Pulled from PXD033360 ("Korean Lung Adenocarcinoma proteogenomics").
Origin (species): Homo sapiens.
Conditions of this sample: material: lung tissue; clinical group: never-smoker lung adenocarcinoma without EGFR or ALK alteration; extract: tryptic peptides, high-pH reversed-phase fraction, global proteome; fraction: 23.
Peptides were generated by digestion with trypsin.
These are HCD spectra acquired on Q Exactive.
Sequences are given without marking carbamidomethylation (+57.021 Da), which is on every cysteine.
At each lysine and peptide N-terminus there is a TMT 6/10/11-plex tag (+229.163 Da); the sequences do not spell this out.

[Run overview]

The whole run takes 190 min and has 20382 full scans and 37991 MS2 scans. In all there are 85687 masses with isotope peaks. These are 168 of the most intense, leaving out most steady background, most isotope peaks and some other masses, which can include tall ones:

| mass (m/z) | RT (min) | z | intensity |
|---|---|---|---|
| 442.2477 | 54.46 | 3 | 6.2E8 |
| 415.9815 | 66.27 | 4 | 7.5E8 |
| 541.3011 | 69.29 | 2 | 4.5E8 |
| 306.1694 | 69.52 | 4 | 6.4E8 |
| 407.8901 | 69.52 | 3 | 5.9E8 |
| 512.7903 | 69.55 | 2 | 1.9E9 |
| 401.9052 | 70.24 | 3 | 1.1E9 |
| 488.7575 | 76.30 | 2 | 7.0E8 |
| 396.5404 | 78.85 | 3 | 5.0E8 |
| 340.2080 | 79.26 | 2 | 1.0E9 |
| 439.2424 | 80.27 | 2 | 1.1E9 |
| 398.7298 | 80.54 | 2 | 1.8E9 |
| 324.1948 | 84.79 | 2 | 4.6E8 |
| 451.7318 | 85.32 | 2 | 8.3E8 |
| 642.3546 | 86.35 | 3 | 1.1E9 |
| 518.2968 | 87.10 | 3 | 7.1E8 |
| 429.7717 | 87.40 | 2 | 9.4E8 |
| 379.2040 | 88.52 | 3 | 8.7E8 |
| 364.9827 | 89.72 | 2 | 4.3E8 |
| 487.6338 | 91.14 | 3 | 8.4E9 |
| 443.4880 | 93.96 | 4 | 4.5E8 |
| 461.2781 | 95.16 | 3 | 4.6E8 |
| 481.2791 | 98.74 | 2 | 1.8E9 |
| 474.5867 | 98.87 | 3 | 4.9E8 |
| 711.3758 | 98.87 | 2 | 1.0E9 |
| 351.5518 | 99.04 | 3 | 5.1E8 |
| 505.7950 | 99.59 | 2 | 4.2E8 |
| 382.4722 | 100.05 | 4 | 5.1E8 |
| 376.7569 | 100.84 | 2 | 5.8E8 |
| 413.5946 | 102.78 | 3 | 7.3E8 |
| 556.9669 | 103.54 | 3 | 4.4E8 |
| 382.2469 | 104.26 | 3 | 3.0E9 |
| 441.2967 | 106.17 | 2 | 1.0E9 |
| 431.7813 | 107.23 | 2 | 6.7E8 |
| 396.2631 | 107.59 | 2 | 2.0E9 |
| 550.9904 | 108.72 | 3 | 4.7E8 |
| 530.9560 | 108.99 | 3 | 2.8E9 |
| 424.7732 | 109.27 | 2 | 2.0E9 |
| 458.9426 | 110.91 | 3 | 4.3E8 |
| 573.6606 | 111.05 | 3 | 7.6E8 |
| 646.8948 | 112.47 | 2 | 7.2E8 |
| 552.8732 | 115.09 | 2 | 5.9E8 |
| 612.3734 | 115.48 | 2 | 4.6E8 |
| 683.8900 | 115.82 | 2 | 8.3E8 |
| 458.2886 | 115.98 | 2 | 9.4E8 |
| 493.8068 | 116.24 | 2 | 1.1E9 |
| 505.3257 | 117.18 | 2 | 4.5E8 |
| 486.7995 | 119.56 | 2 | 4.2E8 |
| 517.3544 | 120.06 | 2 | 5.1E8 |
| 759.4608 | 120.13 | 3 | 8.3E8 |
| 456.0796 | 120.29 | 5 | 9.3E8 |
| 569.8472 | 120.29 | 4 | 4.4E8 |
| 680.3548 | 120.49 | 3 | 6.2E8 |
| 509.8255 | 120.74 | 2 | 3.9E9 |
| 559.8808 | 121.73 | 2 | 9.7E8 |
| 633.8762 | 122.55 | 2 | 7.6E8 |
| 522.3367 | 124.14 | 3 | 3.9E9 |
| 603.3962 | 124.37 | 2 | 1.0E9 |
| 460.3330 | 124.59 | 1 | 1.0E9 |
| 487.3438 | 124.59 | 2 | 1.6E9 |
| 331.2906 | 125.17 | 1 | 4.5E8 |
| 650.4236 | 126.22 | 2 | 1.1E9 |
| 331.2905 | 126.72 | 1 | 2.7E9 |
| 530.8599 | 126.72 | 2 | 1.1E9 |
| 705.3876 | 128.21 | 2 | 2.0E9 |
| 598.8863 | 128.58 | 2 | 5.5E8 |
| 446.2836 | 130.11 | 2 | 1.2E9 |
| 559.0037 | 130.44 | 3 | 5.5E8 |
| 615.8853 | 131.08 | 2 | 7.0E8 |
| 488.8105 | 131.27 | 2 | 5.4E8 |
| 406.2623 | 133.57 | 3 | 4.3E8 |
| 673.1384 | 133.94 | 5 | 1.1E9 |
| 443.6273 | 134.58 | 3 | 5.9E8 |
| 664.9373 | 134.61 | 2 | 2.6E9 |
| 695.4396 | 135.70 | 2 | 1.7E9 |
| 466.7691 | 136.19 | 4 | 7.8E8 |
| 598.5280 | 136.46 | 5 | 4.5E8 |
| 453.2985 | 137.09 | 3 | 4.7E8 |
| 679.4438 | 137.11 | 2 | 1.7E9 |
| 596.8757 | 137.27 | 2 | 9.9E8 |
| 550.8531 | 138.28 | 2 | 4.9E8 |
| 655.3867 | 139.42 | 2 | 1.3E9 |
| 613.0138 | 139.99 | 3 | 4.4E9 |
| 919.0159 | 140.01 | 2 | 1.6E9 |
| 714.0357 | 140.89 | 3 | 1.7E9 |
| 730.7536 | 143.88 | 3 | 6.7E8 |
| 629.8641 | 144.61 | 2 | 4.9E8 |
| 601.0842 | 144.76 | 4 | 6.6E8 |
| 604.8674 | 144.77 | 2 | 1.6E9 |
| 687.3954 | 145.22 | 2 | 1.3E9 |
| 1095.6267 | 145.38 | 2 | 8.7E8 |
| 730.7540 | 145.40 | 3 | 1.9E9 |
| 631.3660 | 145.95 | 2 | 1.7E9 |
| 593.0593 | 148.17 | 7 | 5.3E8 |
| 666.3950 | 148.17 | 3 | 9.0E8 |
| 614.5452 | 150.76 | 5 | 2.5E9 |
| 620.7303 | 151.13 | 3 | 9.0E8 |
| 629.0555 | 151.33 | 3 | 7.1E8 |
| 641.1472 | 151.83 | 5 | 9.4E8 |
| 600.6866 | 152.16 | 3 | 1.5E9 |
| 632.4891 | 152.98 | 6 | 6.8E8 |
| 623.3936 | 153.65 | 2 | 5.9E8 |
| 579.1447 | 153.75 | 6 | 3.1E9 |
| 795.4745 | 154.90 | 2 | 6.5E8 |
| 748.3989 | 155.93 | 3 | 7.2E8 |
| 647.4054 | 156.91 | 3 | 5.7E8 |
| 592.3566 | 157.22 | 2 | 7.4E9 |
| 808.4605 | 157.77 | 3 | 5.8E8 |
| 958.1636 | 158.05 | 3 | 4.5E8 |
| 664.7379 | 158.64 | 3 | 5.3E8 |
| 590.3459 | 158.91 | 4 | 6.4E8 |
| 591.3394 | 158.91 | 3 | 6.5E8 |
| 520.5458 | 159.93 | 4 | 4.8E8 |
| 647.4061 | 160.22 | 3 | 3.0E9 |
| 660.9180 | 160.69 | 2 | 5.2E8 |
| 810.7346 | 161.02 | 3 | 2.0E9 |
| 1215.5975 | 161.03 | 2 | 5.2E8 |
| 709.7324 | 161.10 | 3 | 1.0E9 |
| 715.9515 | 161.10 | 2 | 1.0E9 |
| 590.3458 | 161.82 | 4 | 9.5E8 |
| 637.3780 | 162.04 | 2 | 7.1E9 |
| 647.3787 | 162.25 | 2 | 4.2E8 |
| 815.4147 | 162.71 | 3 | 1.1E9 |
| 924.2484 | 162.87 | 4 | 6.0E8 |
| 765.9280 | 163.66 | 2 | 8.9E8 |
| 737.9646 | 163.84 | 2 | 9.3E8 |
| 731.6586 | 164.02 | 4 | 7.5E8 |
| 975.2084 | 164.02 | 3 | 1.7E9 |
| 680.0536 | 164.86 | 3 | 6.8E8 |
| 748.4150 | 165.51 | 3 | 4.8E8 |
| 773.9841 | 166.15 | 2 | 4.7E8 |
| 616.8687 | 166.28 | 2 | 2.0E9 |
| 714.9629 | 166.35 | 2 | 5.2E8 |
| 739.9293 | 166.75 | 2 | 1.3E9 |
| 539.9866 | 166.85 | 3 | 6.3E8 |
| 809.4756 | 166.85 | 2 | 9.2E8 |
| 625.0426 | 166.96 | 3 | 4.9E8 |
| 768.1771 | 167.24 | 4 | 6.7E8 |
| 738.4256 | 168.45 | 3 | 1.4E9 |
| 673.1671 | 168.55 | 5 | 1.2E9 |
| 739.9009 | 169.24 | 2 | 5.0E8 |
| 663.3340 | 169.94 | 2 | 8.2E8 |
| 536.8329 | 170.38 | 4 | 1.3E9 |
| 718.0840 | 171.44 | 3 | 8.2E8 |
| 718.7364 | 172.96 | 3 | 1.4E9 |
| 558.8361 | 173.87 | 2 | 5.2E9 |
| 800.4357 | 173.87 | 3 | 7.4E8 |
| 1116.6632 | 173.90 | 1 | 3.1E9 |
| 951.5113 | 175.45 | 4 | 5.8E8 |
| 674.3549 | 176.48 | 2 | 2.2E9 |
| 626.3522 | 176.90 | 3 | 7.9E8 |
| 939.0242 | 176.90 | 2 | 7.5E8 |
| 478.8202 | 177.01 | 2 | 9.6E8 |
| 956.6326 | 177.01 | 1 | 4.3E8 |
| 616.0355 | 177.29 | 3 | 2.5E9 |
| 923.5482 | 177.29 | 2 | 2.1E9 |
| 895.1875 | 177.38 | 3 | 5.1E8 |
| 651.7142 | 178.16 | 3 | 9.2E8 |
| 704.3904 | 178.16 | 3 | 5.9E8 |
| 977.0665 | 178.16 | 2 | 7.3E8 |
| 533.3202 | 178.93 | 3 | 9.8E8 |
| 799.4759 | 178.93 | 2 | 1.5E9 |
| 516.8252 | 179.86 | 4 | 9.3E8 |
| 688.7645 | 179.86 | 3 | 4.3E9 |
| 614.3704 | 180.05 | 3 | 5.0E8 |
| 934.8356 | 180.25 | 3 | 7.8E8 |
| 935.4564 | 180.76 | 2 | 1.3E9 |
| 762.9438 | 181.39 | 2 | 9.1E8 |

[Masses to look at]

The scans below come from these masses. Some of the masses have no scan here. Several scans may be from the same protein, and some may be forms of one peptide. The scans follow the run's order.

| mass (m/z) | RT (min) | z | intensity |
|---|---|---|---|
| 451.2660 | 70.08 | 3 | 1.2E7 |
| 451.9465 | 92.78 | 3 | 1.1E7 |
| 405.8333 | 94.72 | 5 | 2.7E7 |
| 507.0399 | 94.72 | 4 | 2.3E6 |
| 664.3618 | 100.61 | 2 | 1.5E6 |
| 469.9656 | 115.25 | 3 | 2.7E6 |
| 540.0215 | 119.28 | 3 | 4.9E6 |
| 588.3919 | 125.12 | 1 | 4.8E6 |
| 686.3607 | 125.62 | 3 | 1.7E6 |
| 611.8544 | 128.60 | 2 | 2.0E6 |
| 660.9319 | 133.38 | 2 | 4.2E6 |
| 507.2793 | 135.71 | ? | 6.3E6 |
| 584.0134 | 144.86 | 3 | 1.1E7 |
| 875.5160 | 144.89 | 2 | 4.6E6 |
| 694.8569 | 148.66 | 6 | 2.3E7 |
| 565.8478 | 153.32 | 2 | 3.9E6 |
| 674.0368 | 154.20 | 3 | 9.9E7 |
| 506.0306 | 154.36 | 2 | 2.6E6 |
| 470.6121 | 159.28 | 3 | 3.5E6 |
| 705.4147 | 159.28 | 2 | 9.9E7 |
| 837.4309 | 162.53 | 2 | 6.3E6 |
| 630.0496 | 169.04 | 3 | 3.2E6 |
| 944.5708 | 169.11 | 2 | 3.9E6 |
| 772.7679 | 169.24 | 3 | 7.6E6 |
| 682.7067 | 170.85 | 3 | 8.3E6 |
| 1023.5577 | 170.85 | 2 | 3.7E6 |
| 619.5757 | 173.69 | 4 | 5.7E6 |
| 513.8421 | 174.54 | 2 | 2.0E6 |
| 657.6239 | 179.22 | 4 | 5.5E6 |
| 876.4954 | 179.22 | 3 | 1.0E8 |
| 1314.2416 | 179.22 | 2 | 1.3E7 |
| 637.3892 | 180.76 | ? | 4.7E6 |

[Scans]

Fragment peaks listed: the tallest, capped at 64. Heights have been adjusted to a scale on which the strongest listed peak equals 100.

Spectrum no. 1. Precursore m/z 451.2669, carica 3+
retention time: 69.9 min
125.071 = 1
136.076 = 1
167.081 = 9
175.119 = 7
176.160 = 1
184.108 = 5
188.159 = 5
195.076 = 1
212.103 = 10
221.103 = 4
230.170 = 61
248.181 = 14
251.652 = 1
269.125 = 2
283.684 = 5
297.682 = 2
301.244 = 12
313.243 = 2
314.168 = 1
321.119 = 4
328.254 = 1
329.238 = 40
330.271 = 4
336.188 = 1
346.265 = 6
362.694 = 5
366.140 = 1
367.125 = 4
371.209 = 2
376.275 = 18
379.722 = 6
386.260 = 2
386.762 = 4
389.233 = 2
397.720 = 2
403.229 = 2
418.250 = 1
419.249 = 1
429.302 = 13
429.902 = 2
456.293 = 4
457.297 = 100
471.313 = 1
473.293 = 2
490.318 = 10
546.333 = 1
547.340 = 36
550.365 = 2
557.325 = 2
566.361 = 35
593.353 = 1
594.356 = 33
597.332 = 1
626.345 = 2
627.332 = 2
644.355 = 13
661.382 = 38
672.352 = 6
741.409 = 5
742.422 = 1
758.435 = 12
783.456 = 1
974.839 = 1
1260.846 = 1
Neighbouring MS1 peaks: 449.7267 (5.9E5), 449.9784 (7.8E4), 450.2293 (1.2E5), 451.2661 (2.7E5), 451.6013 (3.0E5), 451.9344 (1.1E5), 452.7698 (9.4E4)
Peptide matches:
1. VQHPNGNK	0.99
Assigned peaks:
mz,ion
376.275,y1
490.318,y2
547.340,y3
661.382,y4
758.435,y5
379.722,y5 2+
329.238,b1
457.297,b2
594.356,b3
297.682,b3 2+
403.229,b5 2+
473.293,y2-NH3
644.355,y4-NH3
741.409,y5-NH3
371.209,y5-NH3 2+
301.244,a1
429.302,a2
566.361,a3
184.108,internal PN-CO
212.103,internal PN
269.125,internal PNG
230.170,whole tag

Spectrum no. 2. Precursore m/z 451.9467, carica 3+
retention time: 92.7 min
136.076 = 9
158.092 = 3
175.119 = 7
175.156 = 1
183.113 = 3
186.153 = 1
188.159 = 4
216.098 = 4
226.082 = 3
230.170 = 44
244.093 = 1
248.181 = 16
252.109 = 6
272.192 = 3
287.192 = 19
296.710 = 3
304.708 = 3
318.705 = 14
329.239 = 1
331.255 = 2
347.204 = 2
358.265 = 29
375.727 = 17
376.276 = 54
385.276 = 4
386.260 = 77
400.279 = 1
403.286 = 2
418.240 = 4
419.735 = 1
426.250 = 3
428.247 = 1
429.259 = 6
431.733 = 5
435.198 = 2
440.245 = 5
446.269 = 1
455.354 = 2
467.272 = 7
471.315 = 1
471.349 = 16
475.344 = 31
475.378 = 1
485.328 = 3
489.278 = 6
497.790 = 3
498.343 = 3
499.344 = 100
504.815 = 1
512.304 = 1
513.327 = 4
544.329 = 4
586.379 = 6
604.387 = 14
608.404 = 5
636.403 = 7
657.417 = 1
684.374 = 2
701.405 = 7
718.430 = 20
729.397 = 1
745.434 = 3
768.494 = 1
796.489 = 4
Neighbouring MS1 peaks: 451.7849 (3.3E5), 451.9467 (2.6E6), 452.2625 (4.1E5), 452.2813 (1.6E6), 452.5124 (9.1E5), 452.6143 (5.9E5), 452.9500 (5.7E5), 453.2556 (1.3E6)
Peptide matches:
1. GVLHNEVK	0.99
Assigned peaks:
mz,ion
376.276,y1
475.344,y2
604.387,y3
718.430,y4
428.247,y5 2+
287.192,b1
386.260,b2
499.344,b3
636.403,b4
318.705,b4 2+
375.727,b5 2+
440.245,b6 2+
586.379,y3-H2O
701.405,y4-NH3
419.735,y5-NH3 2+
431.733,b6-NH3 2+
358.265,a2
471.349,a3
608.404,a4
446.269,p-NH3 3+
216.098,internal NE-CO
226.082,internal NE-H2O
244.093,internal NE
252.109,internal HN
230.170,whole tag

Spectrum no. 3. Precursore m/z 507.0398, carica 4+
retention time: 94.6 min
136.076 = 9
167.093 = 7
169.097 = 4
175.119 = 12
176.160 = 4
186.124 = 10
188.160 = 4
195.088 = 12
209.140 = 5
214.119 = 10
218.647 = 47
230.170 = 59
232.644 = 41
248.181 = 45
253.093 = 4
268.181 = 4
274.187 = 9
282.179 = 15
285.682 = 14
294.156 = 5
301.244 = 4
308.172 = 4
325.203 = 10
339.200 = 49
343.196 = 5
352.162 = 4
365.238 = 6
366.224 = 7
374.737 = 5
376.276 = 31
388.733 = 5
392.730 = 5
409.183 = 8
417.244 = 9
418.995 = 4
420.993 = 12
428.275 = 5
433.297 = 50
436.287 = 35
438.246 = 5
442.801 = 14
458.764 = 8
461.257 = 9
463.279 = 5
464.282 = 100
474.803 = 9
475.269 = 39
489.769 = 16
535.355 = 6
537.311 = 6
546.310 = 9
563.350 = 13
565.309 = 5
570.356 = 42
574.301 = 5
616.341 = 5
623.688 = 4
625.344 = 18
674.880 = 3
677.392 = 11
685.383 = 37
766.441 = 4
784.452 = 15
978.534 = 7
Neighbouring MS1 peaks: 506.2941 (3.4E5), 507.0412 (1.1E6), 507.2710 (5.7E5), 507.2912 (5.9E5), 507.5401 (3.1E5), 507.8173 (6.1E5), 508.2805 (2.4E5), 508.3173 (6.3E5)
Peptide matches:
1. PHVNVGTIGHVDHGK	0.99
Assigned peaks:
mz,ion
376.276,y1
433.297,y2
570.356,y3
285.682,y3 2+
685.383,y4
343.196,y4 2+
784.452,y5
392.730,y5 2+
461.257,y6 2+
978.534,y7
489.769,y7 2+
546.310,y8 2+
625.344,y10 2+
674.880,y11 2+
464.282,b2
232.644,b2 2+
563.350,b3
282.179,b3 2+
677.392,b4
339.200,b4 2+
388.733,b5 2+
417.244,b6 2+
766.441,y5-H2O
537.311,y8-H2O 2+
616.341,y10-H2O 2+
458.764,b7-H2O 2+
436.287,a2
535.355,a3
167.093,internal GH-CO
186.124,internal VN-CO
195.088,internal GH
214.119,internal VN
253.093,internal DH
294.156,internal GHV
308.172,internal IGH
352.162,internal HVD
409.183,internal GHVD
230.170,whole tag

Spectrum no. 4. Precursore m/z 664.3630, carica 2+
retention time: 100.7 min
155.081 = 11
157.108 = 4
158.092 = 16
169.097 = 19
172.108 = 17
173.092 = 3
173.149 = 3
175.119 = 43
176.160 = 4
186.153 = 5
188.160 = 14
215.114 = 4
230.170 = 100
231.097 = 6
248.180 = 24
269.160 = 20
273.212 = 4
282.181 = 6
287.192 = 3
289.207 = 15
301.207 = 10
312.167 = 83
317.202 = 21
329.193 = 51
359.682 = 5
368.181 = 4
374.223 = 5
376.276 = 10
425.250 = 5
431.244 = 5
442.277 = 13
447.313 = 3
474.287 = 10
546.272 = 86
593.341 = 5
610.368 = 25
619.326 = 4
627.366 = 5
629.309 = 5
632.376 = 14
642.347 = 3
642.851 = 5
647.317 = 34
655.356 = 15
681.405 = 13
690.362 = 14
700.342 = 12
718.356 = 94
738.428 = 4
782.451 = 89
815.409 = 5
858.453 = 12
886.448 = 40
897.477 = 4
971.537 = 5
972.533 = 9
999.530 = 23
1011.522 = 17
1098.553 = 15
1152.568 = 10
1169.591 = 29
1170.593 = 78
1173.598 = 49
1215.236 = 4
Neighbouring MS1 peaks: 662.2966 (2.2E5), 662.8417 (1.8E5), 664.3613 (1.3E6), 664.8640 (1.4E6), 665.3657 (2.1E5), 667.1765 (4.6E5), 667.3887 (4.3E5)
Peptide matches:
1. SGGDTAPALPGR	0.99
Assigned peaks:
mz,ion
175.119,y1
329.193,y3
442.277,y4
610.368,y6
681.405,y7
782.451,y8
897.477,y9
1011.522,y11
317.202,b1
374.223,b2
431.244,b3
546.272,b4
647.317,b5
718.356,b6
815.409,b7
886.448,b8
999.530,b9
157.108,y1-H2O
158.092,y1-NH3
215.114,y2-NH3
312.167,y3-NH3
425.250,y4-NH3
593.341,y6-NH3
629.309,b5-H2O
700.342,b6-H2O
289.207,a1
619.326,a5
690.362,a6
858.453,a8
971.537,a9
655.356,p-H2O 2+
155.081,internal PG
169.097,internal AP
173.092,internal TA
282.181,internal PAL
230.170,whole tag

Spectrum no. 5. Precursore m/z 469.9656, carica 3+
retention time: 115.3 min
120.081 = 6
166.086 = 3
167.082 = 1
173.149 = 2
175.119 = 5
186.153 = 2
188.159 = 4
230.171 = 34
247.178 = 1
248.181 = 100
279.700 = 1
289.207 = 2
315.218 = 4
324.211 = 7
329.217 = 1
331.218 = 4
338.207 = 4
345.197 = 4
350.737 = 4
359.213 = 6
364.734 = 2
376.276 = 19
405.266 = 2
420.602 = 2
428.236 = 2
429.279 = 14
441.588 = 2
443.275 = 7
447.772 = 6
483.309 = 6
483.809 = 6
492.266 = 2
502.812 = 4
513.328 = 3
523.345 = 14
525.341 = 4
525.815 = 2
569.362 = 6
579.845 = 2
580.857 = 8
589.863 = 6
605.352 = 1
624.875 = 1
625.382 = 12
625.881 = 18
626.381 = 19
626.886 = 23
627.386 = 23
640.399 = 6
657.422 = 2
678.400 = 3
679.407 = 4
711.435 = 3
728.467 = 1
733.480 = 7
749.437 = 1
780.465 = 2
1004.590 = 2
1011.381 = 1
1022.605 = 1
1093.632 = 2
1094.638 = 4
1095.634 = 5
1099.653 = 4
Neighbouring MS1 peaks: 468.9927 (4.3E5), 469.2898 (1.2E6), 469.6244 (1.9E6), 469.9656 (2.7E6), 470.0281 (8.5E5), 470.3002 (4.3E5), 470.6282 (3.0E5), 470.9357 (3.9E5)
Peptide matches: no peptide assigned

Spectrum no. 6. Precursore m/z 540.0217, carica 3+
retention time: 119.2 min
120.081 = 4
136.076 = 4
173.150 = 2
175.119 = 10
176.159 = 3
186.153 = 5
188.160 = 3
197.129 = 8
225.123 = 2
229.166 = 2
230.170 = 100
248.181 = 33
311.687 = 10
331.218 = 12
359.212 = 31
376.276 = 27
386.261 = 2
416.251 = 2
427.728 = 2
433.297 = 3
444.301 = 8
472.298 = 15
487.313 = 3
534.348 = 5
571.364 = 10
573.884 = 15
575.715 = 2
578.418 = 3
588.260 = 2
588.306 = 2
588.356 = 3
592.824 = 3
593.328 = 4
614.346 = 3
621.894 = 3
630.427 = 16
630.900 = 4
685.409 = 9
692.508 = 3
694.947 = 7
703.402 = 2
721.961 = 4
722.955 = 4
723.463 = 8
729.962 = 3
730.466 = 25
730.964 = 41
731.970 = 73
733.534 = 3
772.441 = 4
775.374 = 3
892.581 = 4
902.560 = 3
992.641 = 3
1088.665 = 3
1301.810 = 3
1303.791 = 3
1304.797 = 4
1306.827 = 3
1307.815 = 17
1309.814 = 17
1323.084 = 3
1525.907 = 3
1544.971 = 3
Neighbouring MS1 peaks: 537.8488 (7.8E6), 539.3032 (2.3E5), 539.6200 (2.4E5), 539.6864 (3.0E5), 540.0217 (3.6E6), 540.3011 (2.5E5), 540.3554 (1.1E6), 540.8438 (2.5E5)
Peptide matches:
1. EIVNSLKK	0.95
Assigned peaks:
mz,ion
376.276,y1
733.534,y2
573.884,y6 2+
630.427,y7 2+
359.212,b1
472.298,b2
571.364,b3
685.409,b4
772.441,b5
621.894,b7 2+
331.218,a1
444.301,a2
534.348,p-NH3 3+
230.170,whole tag

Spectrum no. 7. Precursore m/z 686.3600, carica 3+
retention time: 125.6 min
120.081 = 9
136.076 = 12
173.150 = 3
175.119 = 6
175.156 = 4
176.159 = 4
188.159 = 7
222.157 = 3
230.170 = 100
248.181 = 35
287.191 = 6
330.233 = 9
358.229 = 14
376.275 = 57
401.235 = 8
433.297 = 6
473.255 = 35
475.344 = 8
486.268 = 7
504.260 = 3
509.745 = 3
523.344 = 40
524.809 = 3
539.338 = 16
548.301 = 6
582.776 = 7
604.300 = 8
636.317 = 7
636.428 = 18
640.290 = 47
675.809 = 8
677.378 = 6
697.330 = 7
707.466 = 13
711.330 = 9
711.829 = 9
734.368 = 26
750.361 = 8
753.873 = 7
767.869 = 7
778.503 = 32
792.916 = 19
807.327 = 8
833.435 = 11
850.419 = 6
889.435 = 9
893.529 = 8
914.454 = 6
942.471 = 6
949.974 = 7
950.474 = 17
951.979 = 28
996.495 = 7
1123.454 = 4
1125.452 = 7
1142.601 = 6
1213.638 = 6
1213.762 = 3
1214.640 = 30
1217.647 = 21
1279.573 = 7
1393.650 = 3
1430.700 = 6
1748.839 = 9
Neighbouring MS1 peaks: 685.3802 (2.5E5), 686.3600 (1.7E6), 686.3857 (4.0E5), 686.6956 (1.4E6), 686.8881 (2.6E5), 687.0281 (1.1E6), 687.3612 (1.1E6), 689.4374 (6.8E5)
Peptide matches:
1. QDYNREEDAALFK	0.99
Assigned peaks:
mz,ion
376.275,y1
523.344,y2
636.428,y3
707.466,y4
778.503,y5
893.529,y6
792.916,y11 2+
358.229,b1
473.255,b2
636.317,b3
750.361,b4
582.776,b7 2+
1279.573,b8
640.290,b8 2+
675.809,b9 2+
711.330,b10 2+
767.869,b11 2+
889.435,b5-NH3
509.745,b6-NH3 2+
330.233,a1
120.081,immonium F
136.076,immonium Y
230.170,whole tag
711.829,b10 2+ M+1

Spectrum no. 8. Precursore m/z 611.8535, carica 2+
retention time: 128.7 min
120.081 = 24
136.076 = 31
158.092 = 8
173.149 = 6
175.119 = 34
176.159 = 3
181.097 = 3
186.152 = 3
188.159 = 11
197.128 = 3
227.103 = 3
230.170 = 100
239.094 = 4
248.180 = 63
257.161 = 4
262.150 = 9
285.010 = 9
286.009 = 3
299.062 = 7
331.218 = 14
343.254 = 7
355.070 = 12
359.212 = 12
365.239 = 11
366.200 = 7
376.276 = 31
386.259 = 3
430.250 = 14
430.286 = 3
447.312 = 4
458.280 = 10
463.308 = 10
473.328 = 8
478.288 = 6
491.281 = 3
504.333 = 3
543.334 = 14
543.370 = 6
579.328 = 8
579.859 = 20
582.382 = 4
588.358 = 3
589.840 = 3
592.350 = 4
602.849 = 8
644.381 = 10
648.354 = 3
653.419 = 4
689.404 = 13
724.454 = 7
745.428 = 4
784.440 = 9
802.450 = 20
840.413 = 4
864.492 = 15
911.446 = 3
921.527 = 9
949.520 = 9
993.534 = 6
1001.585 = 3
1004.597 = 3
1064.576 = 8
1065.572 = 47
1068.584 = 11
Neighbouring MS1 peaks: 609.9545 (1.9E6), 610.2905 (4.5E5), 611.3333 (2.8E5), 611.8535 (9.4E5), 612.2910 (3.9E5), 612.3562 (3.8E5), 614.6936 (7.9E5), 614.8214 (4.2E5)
Peptide matches:
1. EALTTGFVR	0.99
Assigned peaks:
mz,ion
175.119,y1
579.328,y5
864.492,y8
359.212,b1
430.250,b2
543.334,b3
644.381,b4
745.428,b5
802.450,b6
949.520,b7
158.092,y1-NH3
257.161,y2-NH3
784.440,b6-H2O
331.218,a1
921.527,a7
602.849,p-H2O 2+
120.081,immonium F
230.170,whole tag

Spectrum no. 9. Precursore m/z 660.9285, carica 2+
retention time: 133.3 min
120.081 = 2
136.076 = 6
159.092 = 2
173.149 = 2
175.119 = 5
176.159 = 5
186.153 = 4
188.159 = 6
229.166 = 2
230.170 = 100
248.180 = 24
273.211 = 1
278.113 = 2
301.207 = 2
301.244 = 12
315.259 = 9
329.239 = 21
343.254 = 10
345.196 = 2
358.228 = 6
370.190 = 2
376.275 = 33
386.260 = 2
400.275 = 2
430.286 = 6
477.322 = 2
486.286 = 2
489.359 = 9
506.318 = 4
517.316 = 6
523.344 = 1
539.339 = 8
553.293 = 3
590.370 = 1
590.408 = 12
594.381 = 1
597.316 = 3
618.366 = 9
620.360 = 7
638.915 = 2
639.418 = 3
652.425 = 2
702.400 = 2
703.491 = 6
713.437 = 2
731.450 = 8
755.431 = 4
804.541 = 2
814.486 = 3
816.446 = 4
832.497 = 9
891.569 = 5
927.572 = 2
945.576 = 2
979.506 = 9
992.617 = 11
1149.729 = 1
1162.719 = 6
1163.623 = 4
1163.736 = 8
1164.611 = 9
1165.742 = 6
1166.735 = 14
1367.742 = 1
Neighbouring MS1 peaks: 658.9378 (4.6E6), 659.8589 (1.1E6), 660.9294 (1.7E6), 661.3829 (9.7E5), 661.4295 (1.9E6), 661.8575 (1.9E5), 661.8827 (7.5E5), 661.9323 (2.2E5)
Peptide matches:
1. VTSTLTIK	0.99
Assigned peaks:
mz,ion
376.275,y1
489.359,y2
590.408,y3
703.491,y4
804.541,y5
891.569,y6
992.617,y7
329.239,b1
430.286,b2
517.316,b3
618.366,b4
731.450,b5
832.497,b6
945.576,b7
713.437,b5-H2O
814.486,b6-H2O
927.572,b7-H2O
301.244,a1
590.370,a4
230.170,whole tag

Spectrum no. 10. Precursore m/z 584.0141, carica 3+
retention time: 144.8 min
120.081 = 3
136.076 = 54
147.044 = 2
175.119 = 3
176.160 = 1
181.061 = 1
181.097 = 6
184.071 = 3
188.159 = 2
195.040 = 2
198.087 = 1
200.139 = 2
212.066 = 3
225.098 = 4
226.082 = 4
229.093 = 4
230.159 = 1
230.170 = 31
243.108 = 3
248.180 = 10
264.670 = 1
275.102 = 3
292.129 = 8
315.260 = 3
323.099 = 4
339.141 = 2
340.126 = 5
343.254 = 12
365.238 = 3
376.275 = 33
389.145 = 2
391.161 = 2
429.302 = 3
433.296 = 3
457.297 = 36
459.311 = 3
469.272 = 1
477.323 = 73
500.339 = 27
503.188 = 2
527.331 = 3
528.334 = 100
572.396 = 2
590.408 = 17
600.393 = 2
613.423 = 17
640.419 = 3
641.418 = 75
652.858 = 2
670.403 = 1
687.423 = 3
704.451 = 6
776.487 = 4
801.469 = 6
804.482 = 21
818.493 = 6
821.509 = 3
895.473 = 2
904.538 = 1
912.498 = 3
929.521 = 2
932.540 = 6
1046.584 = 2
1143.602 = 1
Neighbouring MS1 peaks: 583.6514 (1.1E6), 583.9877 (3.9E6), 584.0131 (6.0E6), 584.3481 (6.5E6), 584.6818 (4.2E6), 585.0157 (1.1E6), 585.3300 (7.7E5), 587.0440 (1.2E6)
Peptide matches:
1. LNAIYQNNLTK	0.99
Assigned peaks:
mz,ion
376.275,y1
477.323,y2
590.408,y3
704.451,y4
818.493,y5
343.254,b1
457.297,b2
528.334,b3
641.418,b4
804.482,b5
932.540,b6
1046.584,b7
459.311,y2-H2O
230.159,y2-H2O 2+
572.396,y3-H2O
687.423,y4-NH3
801.469,y5-NH3
929.521,y6-NH3
1143.602,b8-NH3
315.260,a1
429.302,a2
500.339,a3
613.423,a4
776.487,a5
229.093,internal NN
243.108,internal QN
292.129,internal YQ
136.076,immonium Y
230.170,whole tag

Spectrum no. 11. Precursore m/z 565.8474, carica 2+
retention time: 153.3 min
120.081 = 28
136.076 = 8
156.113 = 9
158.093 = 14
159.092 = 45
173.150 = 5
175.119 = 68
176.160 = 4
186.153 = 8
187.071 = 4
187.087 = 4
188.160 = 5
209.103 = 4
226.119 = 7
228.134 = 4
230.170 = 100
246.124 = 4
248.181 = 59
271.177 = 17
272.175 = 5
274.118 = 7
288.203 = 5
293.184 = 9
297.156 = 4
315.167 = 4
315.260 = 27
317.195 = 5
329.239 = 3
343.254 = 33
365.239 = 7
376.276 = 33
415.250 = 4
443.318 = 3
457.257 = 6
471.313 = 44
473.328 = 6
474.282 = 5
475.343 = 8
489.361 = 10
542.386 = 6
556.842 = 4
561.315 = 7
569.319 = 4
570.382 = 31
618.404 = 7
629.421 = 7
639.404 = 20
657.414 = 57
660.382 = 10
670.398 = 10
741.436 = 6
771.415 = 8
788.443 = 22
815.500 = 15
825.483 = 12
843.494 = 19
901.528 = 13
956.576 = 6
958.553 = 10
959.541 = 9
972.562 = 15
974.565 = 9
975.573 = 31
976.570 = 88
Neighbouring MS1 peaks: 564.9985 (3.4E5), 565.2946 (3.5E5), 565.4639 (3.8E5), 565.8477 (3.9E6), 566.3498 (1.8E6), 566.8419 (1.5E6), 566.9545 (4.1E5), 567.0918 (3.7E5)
Peptide matches:
1. IQVSWLR	0.99
Assigned peaks:
mz,ion
175.119,y1
288.203,y2
474.282,y3
561.315,y4
660.382,y5
788.443,y6
343.254,b1
471.313,b2
570.382,b3
657.414,b4
843.494,b5
956.576,b6
158.093,y1-NH3
271.177,y2-NH3
457.257,y3-NH3
771.415,y6-NH3
639.404,b4-H2O
825.483,b5-H2O
315.260,a1
443.318,a2
542.386,a3
629.421,a4
815.500,a5
556.842,p-H2O 2+
228.134,internal QV
246.124,internal SW-CO
274.118,internal SW
297.156,internal QVS-H2O
315.167,internal QVS
159.092,immonium W
230.170,whole tag

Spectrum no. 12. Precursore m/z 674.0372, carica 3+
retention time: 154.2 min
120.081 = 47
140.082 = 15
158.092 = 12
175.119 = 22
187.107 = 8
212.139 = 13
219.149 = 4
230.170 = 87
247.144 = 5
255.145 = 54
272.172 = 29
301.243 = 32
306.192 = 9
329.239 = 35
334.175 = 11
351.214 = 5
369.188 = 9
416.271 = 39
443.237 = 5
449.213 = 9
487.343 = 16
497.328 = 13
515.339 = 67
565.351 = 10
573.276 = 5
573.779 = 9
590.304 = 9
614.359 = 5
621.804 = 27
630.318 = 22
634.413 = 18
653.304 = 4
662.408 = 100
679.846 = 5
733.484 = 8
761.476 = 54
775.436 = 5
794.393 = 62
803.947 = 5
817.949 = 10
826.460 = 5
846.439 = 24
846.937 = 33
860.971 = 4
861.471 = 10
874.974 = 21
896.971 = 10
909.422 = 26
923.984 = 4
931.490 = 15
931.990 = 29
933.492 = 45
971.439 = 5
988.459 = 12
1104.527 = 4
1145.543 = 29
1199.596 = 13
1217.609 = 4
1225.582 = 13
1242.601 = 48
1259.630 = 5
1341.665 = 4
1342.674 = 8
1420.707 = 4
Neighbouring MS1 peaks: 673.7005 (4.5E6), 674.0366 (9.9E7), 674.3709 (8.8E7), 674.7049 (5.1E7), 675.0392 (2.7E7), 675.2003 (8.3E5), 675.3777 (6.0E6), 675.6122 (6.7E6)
Peptide matches:
1. VSVFVPPRDGFFGNPR	0.99
Assigned peaks:
mz,ion
175.119,y1
272.172,y2
443.237,y4
590.304,y5
369.188,y6 2+
794.393,y7
909.422,y8
1259.630,y11
630.318,y11 2+
679.846,y12 2+
846.439,y15 2+
329.239,b1
416.271,b2
515.339,b3
662.408,b4
761.476,b5
817.949,b13 2+
874.974,b14 2+
158.092,y1-NH3
255.145,y2-NH3
573.276,y5-NH3
1145.543,y10-NH3
1242.601,y11-NH3
621.804,y11-NH3 2+
1341.665,y12-NH3
497.328,b3-H2O
301.243,a1
487.343,a3
634.413,a4
733.484,a5
187.107,internal SV
219.149,internal VF-CO
247.144,internal VF
334.175,internal SVF
351.214,internal PPR
120.081,immonium F
230.170,whole tag
846.937,y15 2+ M+1

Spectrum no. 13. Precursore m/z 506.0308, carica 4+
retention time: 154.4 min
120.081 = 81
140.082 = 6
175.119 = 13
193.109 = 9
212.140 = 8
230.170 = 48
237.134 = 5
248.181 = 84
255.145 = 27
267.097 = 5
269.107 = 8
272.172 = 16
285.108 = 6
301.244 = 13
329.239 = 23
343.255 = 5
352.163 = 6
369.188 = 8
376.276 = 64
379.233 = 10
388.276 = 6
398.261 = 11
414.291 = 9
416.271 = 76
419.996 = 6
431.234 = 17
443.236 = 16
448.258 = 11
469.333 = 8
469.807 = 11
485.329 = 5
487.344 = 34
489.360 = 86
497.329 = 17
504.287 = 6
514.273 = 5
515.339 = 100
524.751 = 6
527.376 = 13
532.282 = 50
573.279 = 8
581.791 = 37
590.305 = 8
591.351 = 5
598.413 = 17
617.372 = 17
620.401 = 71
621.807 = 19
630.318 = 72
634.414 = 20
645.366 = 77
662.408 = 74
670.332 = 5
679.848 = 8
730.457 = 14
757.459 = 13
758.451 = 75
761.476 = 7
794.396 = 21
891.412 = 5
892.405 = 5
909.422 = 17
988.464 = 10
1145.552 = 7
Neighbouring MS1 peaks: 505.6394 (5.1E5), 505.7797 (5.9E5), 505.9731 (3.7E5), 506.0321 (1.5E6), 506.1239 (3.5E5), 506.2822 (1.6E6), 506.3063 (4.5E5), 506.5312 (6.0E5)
Peptide matches:
1. VSVFVPPRDGFFGNPR isolated at M+1	0.99
Assigned peaks:
mz,ion
175.119,y1
272.172,y2
443.236,y4
590.305,y5
369.188,y6 2+
794.396,y7
909.422,y8
581.791,y10 2+
630.318,y11 2+
679.848,y12 2+
329.239,b1
416.271,b2
515.339,b3
662.408,b4
761.476,b5
255.145,y2-NH3
573.279,y5-NH3
891.412,y8-H2O
524.751,y9-NH3 2+
1145.552,y10-NH3
621.807,y11-NH3 2+
398.261,b2-H2O
497.329,b3-H2O
301.244,a1
388.276,a2
487.344,a3
634.414,a4
352.163,internal GFF
670.332,internal PPRDGF
120.081,immonium F
230.170,whole tag

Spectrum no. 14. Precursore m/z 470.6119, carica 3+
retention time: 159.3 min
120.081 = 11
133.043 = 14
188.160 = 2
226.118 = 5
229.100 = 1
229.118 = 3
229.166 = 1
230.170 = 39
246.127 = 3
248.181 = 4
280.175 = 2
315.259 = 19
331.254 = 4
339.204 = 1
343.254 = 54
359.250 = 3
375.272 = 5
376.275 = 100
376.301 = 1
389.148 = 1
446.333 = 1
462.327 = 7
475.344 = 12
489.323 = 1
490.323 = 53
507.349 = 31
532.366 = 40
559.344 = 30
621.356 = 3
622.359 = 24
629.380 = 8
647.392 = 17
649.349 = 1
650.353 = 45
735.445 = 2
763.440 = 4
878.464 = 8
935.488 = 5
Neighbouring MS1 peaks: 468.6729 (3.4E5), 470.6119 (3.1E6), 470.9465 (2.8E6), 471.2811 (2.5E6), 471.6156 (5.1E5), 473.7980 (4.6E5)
Peptide matches:
1. IFCLDGVK	0.99
Assigned peaks:
mz,ion
376.275,y1
475.344,y2
532.366,y3
647.392,y4
343.254,b1
490.323,b2
650.353,b3
763.440,b4
878.464,b5
935.488,b6
359.250,y1-NH3
629.380,y4-H2O
315.259,a1
462.327,a2
622.359,a3
735.445,a4
229.118,internal LD
389.148,internal CLD
120.081,immonium F
133.043,immonium C(cam)
230.170,whole tag

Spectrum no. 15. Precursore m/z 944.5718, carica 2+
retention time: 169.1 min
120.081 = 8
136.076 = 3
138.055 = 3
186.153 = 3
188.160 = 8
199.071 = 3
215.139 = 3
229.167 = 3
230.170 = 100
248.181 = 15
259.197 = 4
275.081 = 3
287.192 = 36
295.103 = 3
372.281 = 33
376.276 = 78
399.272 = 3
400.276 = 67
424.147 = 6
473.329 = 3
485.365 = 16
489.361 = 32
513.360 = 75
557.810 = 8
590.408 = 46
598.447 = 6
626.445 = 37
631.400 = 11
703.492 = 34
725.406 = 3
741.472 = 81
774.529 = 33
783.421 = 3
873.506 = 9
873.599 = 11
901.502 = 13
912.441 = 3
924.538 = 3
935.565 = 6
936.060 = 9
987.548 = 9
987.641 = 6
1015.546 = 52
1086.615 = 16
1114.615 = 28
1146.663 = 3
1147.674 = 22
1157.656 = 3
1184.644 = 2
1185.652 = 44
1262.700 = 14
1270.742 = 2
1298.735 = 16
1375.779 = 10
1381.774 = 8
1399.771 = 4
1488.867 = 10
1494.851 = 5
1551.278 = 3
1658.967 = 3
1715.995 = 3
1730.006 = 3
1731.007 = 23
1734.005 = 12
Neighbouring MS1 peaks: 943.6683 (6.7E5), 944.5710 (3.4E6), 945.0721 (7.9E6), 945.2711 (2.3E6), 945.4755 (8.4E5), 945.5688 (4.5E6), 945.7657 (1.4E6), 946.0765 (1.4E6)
Peptide matches:
1. GLLLDCNVALTLK	0.99
Assigned peaks:
mz,ion
376.276,y1
489.361,y2
590.408,y3
703.492,y4
774.529,y5
873.599,y6
987.641,y7
1147.674,y8
1262.700,y9
1375.779,y10
1488.867,y11
287.192,b1
400.276,b2
513.360,b3
626.445,b4
741.472,b5
901.502,b6
1015.546,b7
1114.615,b8
1185.652,b9
1298.735,b10
1399.771,b11
1381.774,b11-H2O
1494.851,b12-H2O
259.197,a1
372.281,a2
485.365,a3
598.447,a4
873.506,a6
987.548,a7
1086.615,a8
1157.656,a9
1270.742,a10
935.565,p-H2O 2+
936.060,p-NH3 2+
215.139,internal LT
275.081,internal CN
230.170,whole tag

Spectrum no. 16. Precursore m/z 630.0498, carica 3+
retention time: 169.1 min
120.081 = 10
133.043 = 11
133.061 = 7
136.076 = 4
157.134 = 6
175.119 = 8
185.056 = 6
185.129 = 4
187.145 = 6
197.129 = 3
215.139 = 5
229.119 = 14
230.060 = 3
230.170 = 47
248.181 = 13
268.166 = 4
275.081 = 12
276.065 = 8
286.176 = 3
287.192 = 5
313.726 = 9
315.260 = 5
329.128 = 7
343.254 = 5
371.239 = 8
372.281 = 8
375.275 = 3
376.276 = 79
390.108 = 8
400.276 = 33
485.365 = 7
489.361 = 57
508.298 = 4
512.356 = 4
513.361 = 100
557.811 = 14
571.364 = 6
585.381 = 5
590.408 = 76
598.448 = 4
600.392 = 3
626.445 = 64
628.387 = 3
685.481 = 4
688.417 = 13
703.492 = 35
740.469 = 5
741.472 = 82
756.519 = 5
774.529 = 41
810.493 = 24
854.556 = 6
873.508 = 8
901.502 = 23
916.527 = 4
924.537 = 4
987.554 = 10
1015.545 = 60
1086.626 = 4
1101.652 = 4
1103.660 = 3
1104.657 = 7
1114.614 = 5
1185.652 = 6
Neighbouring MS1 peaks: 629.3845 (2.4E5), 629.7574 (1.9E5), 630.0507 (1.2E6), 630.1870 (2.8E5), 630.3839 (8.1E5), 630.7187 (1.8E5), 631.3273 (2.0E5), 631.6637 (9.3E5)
The same neutral mass as scan 15, at another charge and at about the same time. Shared peaks include scan 15's b7, b8, b9, y1, y2, y3, y4 and y5.
Peptide matches:
1. GLLLDCNVALTLK	0.99
Assigned peaks:
mz,ion
376.276,y1
489.361,y2
590.408,y3
703.492,y4
774.529,y5
287.192,b1
400.276,b2
513.361,b3
626.445,b4
741.472,b5
901.502,b6
1015.545,b7
1114.614,b8
1185.652,b9
685.481,y4-H2O
756.519,y5-H2O
372.281,a2
485.365,a3
598.448,a4
873.508,a6
987.554,a7
1086.626,a8
157.134,internal AL-CO
185.129,internal AL
187.145,internal LT-CO
197.129,internal LT-H2O
215.139,internal LT
229.119,internal LD
268.166,internal ALT-H2O
275.081,internal CN
276.065,internal DC
286.176,internal ALT
390.108,internal DCN
133.043,immonium C(cam)
230.170,whole tag
Likely co-fragmented peptide: IIDGLLVMR, charge 2, m/z 629.89; its peaks: y1 175.119, b3 571.364, b4 628.387, y6 688.417, b6 854.556, y8 916.527

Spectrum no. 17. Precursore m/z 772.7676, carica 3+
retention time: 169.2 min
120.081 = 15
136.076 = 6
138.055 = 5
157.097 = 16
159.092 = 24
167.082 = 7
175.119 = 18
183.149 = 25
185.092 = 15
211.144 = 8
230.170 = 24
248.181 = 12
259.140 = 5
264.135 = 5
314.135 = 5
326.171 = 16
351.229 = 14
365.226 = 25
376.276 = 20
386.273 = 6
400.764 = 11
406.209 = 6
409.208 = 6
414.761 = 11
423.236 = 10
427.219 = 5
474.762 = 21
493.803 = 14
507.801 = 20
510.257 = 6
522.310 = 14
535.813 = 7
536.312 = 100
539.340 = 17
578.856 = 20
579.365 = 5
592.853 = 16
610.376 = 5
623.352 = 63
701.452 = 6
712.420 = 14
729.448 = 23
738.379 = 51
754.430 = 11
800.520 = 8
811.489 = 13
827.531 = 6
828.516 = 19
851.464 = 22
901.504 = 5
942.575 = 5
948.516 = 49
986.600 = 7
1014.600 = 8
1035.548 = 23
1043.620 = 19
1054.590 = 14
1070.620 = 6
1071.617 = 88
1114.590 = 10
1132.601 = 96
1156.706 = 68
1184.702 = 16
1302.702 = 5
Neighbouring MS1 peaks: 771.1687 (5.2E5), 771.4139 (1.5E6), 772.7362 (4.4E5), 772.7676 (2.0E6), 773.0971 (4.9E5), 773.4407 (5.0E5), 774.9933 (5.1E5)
Peptide matches:
1. RITEVWGIPSPIDTVFTR	0.99
Assigned peaks:
mz,ion
175.119,y1
423.236,y3
623.352,y5
738.379,y6
851.464,y7
948.516,y8
474.762,y8 2+
1035.548,y9
1132.601,y10
1302.702,y12
386.273,b1
729.448,b4
365.226,b4 2+
828.516,b5
414.761,b5 2+
1014.600,b6
507.801,b6 2+
1071.617,b7
536.312,b7 2+
1184.702,b8
592.853,b8 2+
259.140,y2-NH3
406.209,y3-NH3
1114.590,y10-H2O
712.420,b4-NH3
811.489,b5-NH3
1054.590,b7-NH3
701.452,a4
800.520,a5
986.600,a6
1043.620,a7
1156.706,a8
157.097,internal PS-CO
167.082,internal PS-H2O
183.149,internal IP-CO
185.092,internal PS
211.144,internal IP
326.171,internal PID
427.219,internal PIDT
510.257,internal PSPID
120.081,immonium F
159.092,immonium W
230.170,whole tag

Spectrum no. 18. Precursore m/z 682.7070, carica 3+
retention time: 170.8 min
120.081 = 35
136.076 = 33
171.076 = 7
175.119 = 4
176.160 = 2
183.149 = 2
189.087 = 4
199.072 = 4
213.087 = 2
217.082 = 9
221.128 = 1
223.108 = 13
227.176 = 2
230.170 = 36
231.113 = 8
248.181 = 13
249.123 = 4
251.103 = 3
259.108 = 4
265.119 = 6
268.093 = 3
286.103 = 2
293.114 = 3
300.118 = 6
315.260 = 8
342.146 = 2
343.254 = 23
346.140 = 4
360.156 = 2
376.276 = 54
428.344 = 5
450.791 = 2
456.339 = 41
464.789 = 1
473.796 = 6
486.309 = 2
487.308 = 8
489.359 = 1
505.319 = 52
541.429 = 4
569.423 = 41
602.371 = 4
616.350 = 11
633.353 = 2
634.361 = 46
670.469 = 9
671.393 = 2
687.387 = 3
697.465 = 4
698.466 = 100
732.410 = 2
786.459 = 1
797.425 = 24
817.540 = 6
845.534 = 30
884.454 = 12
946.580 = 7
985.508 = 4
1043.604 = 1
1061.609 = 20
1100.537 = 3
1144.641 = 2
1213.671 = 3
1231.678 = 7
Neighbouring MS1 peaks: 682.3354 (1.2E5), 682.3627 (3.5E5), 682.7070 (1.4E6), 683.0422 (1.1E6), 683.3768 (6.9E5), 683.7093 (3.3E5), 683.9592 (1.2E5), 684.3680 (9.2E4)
Peptide matches:
1. LLLEFTDTSYEEK	0.99
Assigned peaks:
mz,ion
376.276,y1
505.319,y2
634.361,y3
797.425,y4
884.454,y5
985.508,y6
1100.537,y7
343.254,b1
456.339,b2
569.423,b3
698.466,b4
845.534,b5
946.580,b6
1061.609,b7
487.308,y2-H2O
616.350,y3-H2O
1043.604,b7-H2O
1144.641,b8-H2O
1231.678,b9-H2O
315.260,a1
428.344,a2
541.429,a3
670.469,a4
817.540,a5
171.076,internal TS-H2O
189.087,internal TS
199.072,internal TD-H2O
217.082,internal TD
221.128,internal FT-CO
223.108,internal SY-CO
227.176,internal LL
231.113,internal FT-H2O
249.123,internal FT
251.103,internal SY
265.119,internal YE-CO
293.114,internal YE
120.081,immonium F
136.076,immonium Y
230.170,whole tag

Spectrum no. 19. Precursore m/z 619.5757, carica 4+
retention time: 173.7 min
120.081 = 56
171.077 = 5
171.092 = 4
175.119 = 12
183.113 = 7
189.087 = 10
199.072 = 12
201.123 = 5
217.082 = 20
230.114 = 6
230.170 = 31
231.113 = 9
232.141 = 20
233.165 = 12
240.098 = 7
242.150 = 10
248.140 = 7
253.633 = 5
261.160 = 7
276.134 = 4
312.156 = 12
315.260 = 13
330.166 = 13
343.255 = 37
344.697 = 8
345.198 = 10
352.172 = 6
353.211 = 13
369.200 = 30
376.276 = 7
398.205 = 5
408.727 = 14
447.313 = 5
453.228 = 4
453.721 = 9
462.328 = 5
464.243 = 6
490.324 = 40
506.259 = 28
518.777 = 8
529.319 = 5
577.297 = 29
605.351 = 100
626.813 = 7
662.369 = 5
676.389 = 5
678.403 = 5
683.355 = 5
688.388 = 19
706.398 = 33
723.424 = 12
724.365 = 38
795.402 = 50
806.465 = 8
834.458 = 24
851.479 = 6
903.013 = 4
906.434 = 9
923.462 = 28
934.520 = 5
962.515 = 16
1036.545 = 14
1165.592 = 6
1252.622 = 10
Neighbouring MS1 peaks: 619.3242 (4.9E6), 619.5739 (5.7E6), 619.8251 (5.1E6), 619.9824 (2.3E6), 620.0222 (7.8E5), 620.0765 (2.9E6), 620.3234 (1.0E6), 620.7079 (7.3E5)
Peptide matches:
1. LFDTQQFLSELQAFAHHGR isolated at M+1	0.99
Assigned peaks:
mz,ion
175.119,y1
232.141,y2
369.200,y3
506.259,y4
253.633,y4 2+
577.297,y5
724.365,y6
795.402,y7
398.205,y7 2+
923.462,y8
1036.545,y9
518.777,y9 2+
1165.592,y10
1252.622,y11
626.813,y11 2+
683.355,y12 2+
343.255,b1
490.324,b2
605.351,b3
706.398,b4
834.458,b5
962.515,b6
352.172,y3-NH3
906.434,y8-NH3
453.721,y8-NH3 2+
688.388,b4-H2O
315.260,a1
462.328,a2
678.403,a4
806.465,a5
934.520,a6
183.113,internal LS-H2O
189.087,internal DT-CO
199.072,internal DT-H2O
201.123,internal LS
217.082,internal DT
230.114,internal TQ
233.165,internal FL-CO
242.150,internal LQ
248.140,internal QF-CO
261.160,internal FL
276.134,internal QF
312.156,internal LSE-H2O
330.166,internal LSE
120.081,immonium F
230.170,whole tag

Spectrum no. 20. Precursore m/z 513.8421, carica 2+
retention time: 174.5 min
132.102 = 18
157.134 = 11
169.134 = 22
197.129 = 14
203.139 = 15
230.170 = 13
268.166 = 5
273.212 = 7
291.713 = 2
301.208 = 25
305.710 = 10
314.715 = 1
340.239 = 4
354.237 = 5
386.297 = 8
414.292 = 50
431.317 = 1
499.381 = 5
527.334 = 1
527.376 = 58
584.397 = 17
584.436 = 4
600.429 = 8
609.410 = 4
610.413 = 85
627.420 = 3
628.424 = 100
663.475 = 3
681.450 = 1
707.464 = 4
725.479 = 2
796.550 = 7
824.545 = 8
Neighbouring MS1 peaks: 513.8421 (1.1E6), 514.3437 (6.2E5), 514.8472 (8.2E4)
Peptide matches:
1. ALLTPVAI	0.90
2. ALLTPVAL	0.05
Mass alone cannot separate the I and L versions.
Assigned peaks (best match):
mz,ion
132.102,y1
203.139,y2
301.208,b1
414.292,b2
527.376,b3
628.424,b4
725.479,b5
824.545,b6
610.413,b4-H2O
707.464,b5-H2O
273.212,a1
386.297,a2
499.381,a3
600.429,a4
796.550,a6
169.134,internal PV-CO
197.129,internal PV
268.166,internal PVA
230.170,whole tag

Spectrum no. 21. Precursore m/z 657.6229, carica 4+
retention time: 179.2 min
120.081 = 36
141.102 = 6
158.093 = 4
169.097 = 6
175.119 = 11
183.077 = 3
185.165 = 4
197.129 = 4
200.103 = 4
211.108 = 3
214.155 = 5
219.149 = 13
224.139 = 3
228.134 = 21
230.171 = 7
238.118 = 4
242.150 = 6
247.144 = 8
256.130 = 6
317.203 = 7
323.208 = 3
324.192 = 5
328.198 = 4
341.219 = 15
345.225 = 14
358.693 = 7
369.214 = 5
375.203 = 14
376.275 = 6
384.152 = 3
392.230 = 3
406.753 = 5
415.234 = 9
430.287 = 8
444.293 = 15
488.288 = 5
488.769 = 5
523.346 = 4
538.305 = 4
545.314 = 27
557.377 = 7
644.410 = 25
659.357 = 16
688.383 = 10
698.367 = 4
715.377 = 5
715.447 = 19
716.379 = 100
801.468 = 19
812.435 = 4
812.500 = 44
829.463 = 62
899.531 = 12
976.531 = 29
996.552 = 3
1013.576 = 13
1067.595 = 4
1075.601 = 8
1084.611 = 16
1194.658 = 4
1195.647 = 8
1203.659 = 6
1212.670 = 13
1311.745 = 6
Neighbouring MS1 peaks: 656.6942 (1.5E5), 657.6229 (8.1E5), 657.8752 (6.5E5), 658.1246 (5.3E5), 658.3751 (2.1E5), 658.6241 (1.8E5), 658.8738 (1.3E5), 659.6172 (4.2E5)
Peptide matches:
1. SIDNGIFVQLVQANSPASLVGLR	0.99
Assigned peaks:
mz,ion
175.119,y1
345.225,y3
444.293,y4
557.377,y5
644.410,y6
715.447,y7
812.500,y8
406.753,y8 2+
899.531,y9
1013.576,y10
1084.611,y11
1212.670,y12
1311.745,y13
317.203,b1
430.287,b2
545.314,b3
659.357,b4
716.379,b5
829.463,b6
976.531,b7
1075.601,b8
1203.659,b9
158.093,y1-NH3
328.198,y3-NH3
996.552,y10-NH3
1067.595,y11-NH3
1194.658,y12-H2O
1195.647,y12-NH3
698.367,b5-H2O
812.435,b6-NH3
688.383,a5
801.468,a6
141.102,internal PA-CO
169.097,internal PA
200.103,internal QA
214.155,internal QL-CO
219.149,internal FV-CO
228.134,internal VQ
238.118,internal SPA-H2O
242.150,internal QL
247.144,internal FV
256.130,internal SPA
341.219,internal VQL
369.214,internal PASL
375.203,internal FVQ
488.288,internal IFVQ
120.081,immonium F
230.171,whole tag

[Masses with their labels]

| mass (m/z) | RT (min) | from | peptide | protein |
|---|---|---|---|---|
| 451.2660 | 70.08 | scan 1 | VQHPNGNK | IGHM (or a close relative) |
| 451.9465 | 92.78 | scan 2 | GVLHNEVK | PRG4 |
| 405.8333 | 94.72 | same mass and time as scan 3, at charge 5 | PHVNVGTIGHVDHGK | TUFM |
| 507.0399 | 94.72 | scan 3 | PHVNVGTIGHVDHGK | TUFM |
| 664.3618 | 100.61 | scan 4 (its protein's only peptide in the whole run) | SGGDTAPALPGR | FARP2 (rests on one peptide) |
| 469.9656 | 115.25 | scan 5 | no label | - |
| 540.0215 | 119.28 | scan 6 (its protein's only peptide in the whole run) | EIVNSLKK | FGL2 (rests on one peptide) |
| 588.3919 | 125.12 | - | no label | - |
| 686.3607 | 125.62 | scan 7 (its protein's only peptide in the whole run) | QDYNREEDAALFK | IRF4 (rests on one peptide) |
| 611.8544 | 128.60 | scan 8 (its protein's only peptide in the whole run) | EALTTGFVR | SH2D3A (rests on one peptide) |
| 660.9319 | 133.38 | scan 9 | VTSTLTIK | IGHM (or a close relative) |
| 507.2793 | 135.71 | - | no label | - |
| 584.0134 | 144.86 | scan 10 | LNAIYQNNLTK | GSR |
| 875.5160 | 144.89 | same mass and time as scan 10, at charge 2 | LNAIYQNNLTK | GSR |
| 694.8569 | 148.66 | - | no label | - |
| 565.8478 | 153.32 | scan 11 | IQVSWLR | IGHM |
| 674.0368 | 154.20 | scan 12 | VSVFVPPRDGFFGNPR | IGHM (or a close relative) |
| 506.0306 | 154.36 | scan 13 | VSVFVPPRDGFFGNPR isolated at M+1 | IGHM (or a close relative) |
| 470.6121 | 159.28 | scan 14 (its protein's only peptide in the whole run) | IFCLDGVK | NNMT (rests on one peptide) |
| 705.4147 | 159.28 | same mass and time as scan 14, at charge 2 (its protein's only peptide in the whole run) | IFCLDGVK | NNMT (rests on one peptide) |
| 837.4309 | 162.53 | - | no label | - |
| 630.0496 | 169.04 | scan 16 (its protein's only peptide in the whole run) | GLLLDCNVALTLK | ELMOD2 (rests on one peptide) |
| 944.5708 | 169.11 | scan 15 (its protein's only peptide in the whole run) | GLLLDCNVALTLK | ELMOD2 (rests on one peptide) |
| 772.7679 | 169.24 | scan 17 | RITEVWGIPSPIDTVFTR | PRG4 |
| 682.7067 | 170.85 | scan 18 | LLLEFTDTSYEEK | GSTM3 |
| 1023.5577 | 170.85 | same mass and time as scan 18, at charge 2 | LLLEFTDTSYEEK | GSTM3 |
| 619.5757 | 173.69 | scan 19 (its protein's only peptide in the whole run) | LFDTQQFLSELQAFAHHGR isolated at M+1 | IRF4 (rests on one peptide) |
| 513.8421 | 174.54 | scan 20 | ALLTPVAI | GSR (or a close relative) |
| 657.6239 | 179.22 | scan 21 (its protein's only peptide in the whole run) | SIDNGIFVQLVQANSPASLVGLR | SDCBP (rests on one peptide) |
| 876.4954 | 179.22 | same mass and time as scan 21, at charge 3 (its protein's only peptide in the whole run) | SIDNGIFVQLVQANSPASLVGLR | SDCBP (rests on one peptide) |
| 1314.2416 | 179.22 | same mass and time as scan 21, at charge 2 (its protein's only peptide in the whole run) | SIDNGIFVQLVQANSPASLVGLR | SDCBP (rests on one peptide) |
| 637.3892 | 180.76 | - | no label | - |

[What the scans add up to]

- Scans 1, 9, 11, 12 and 13: 4 peptides of Immunoglobulin heavy constant mu (IGHM, P01871). These scans cover residues 90-97, 113-128, 144-150 and 178-185 of its 474 residues. 3 of the peptides could also come from a close relative.
- Scans 2 and 17: 2 peptides of Proteoglycan 4 (PRG4, Q92954). These scans cover residues 1184-1201 and 1331-1338 of its 1404 residues.
- Scans 7 and 19: 2 peptides of Interferon regulatory factor 4 (IRF4, Q15306). These scans cover residues 60-72 and 358-376 of its 451 residues.
- Scans 10 and 20: 2 peptides of Glutathione reductase, mitochondrial (GSR, P00390). These scans cover residues 154-164 and 380-387 of its 522 residues. 1 of the peptides could also come from a close relative.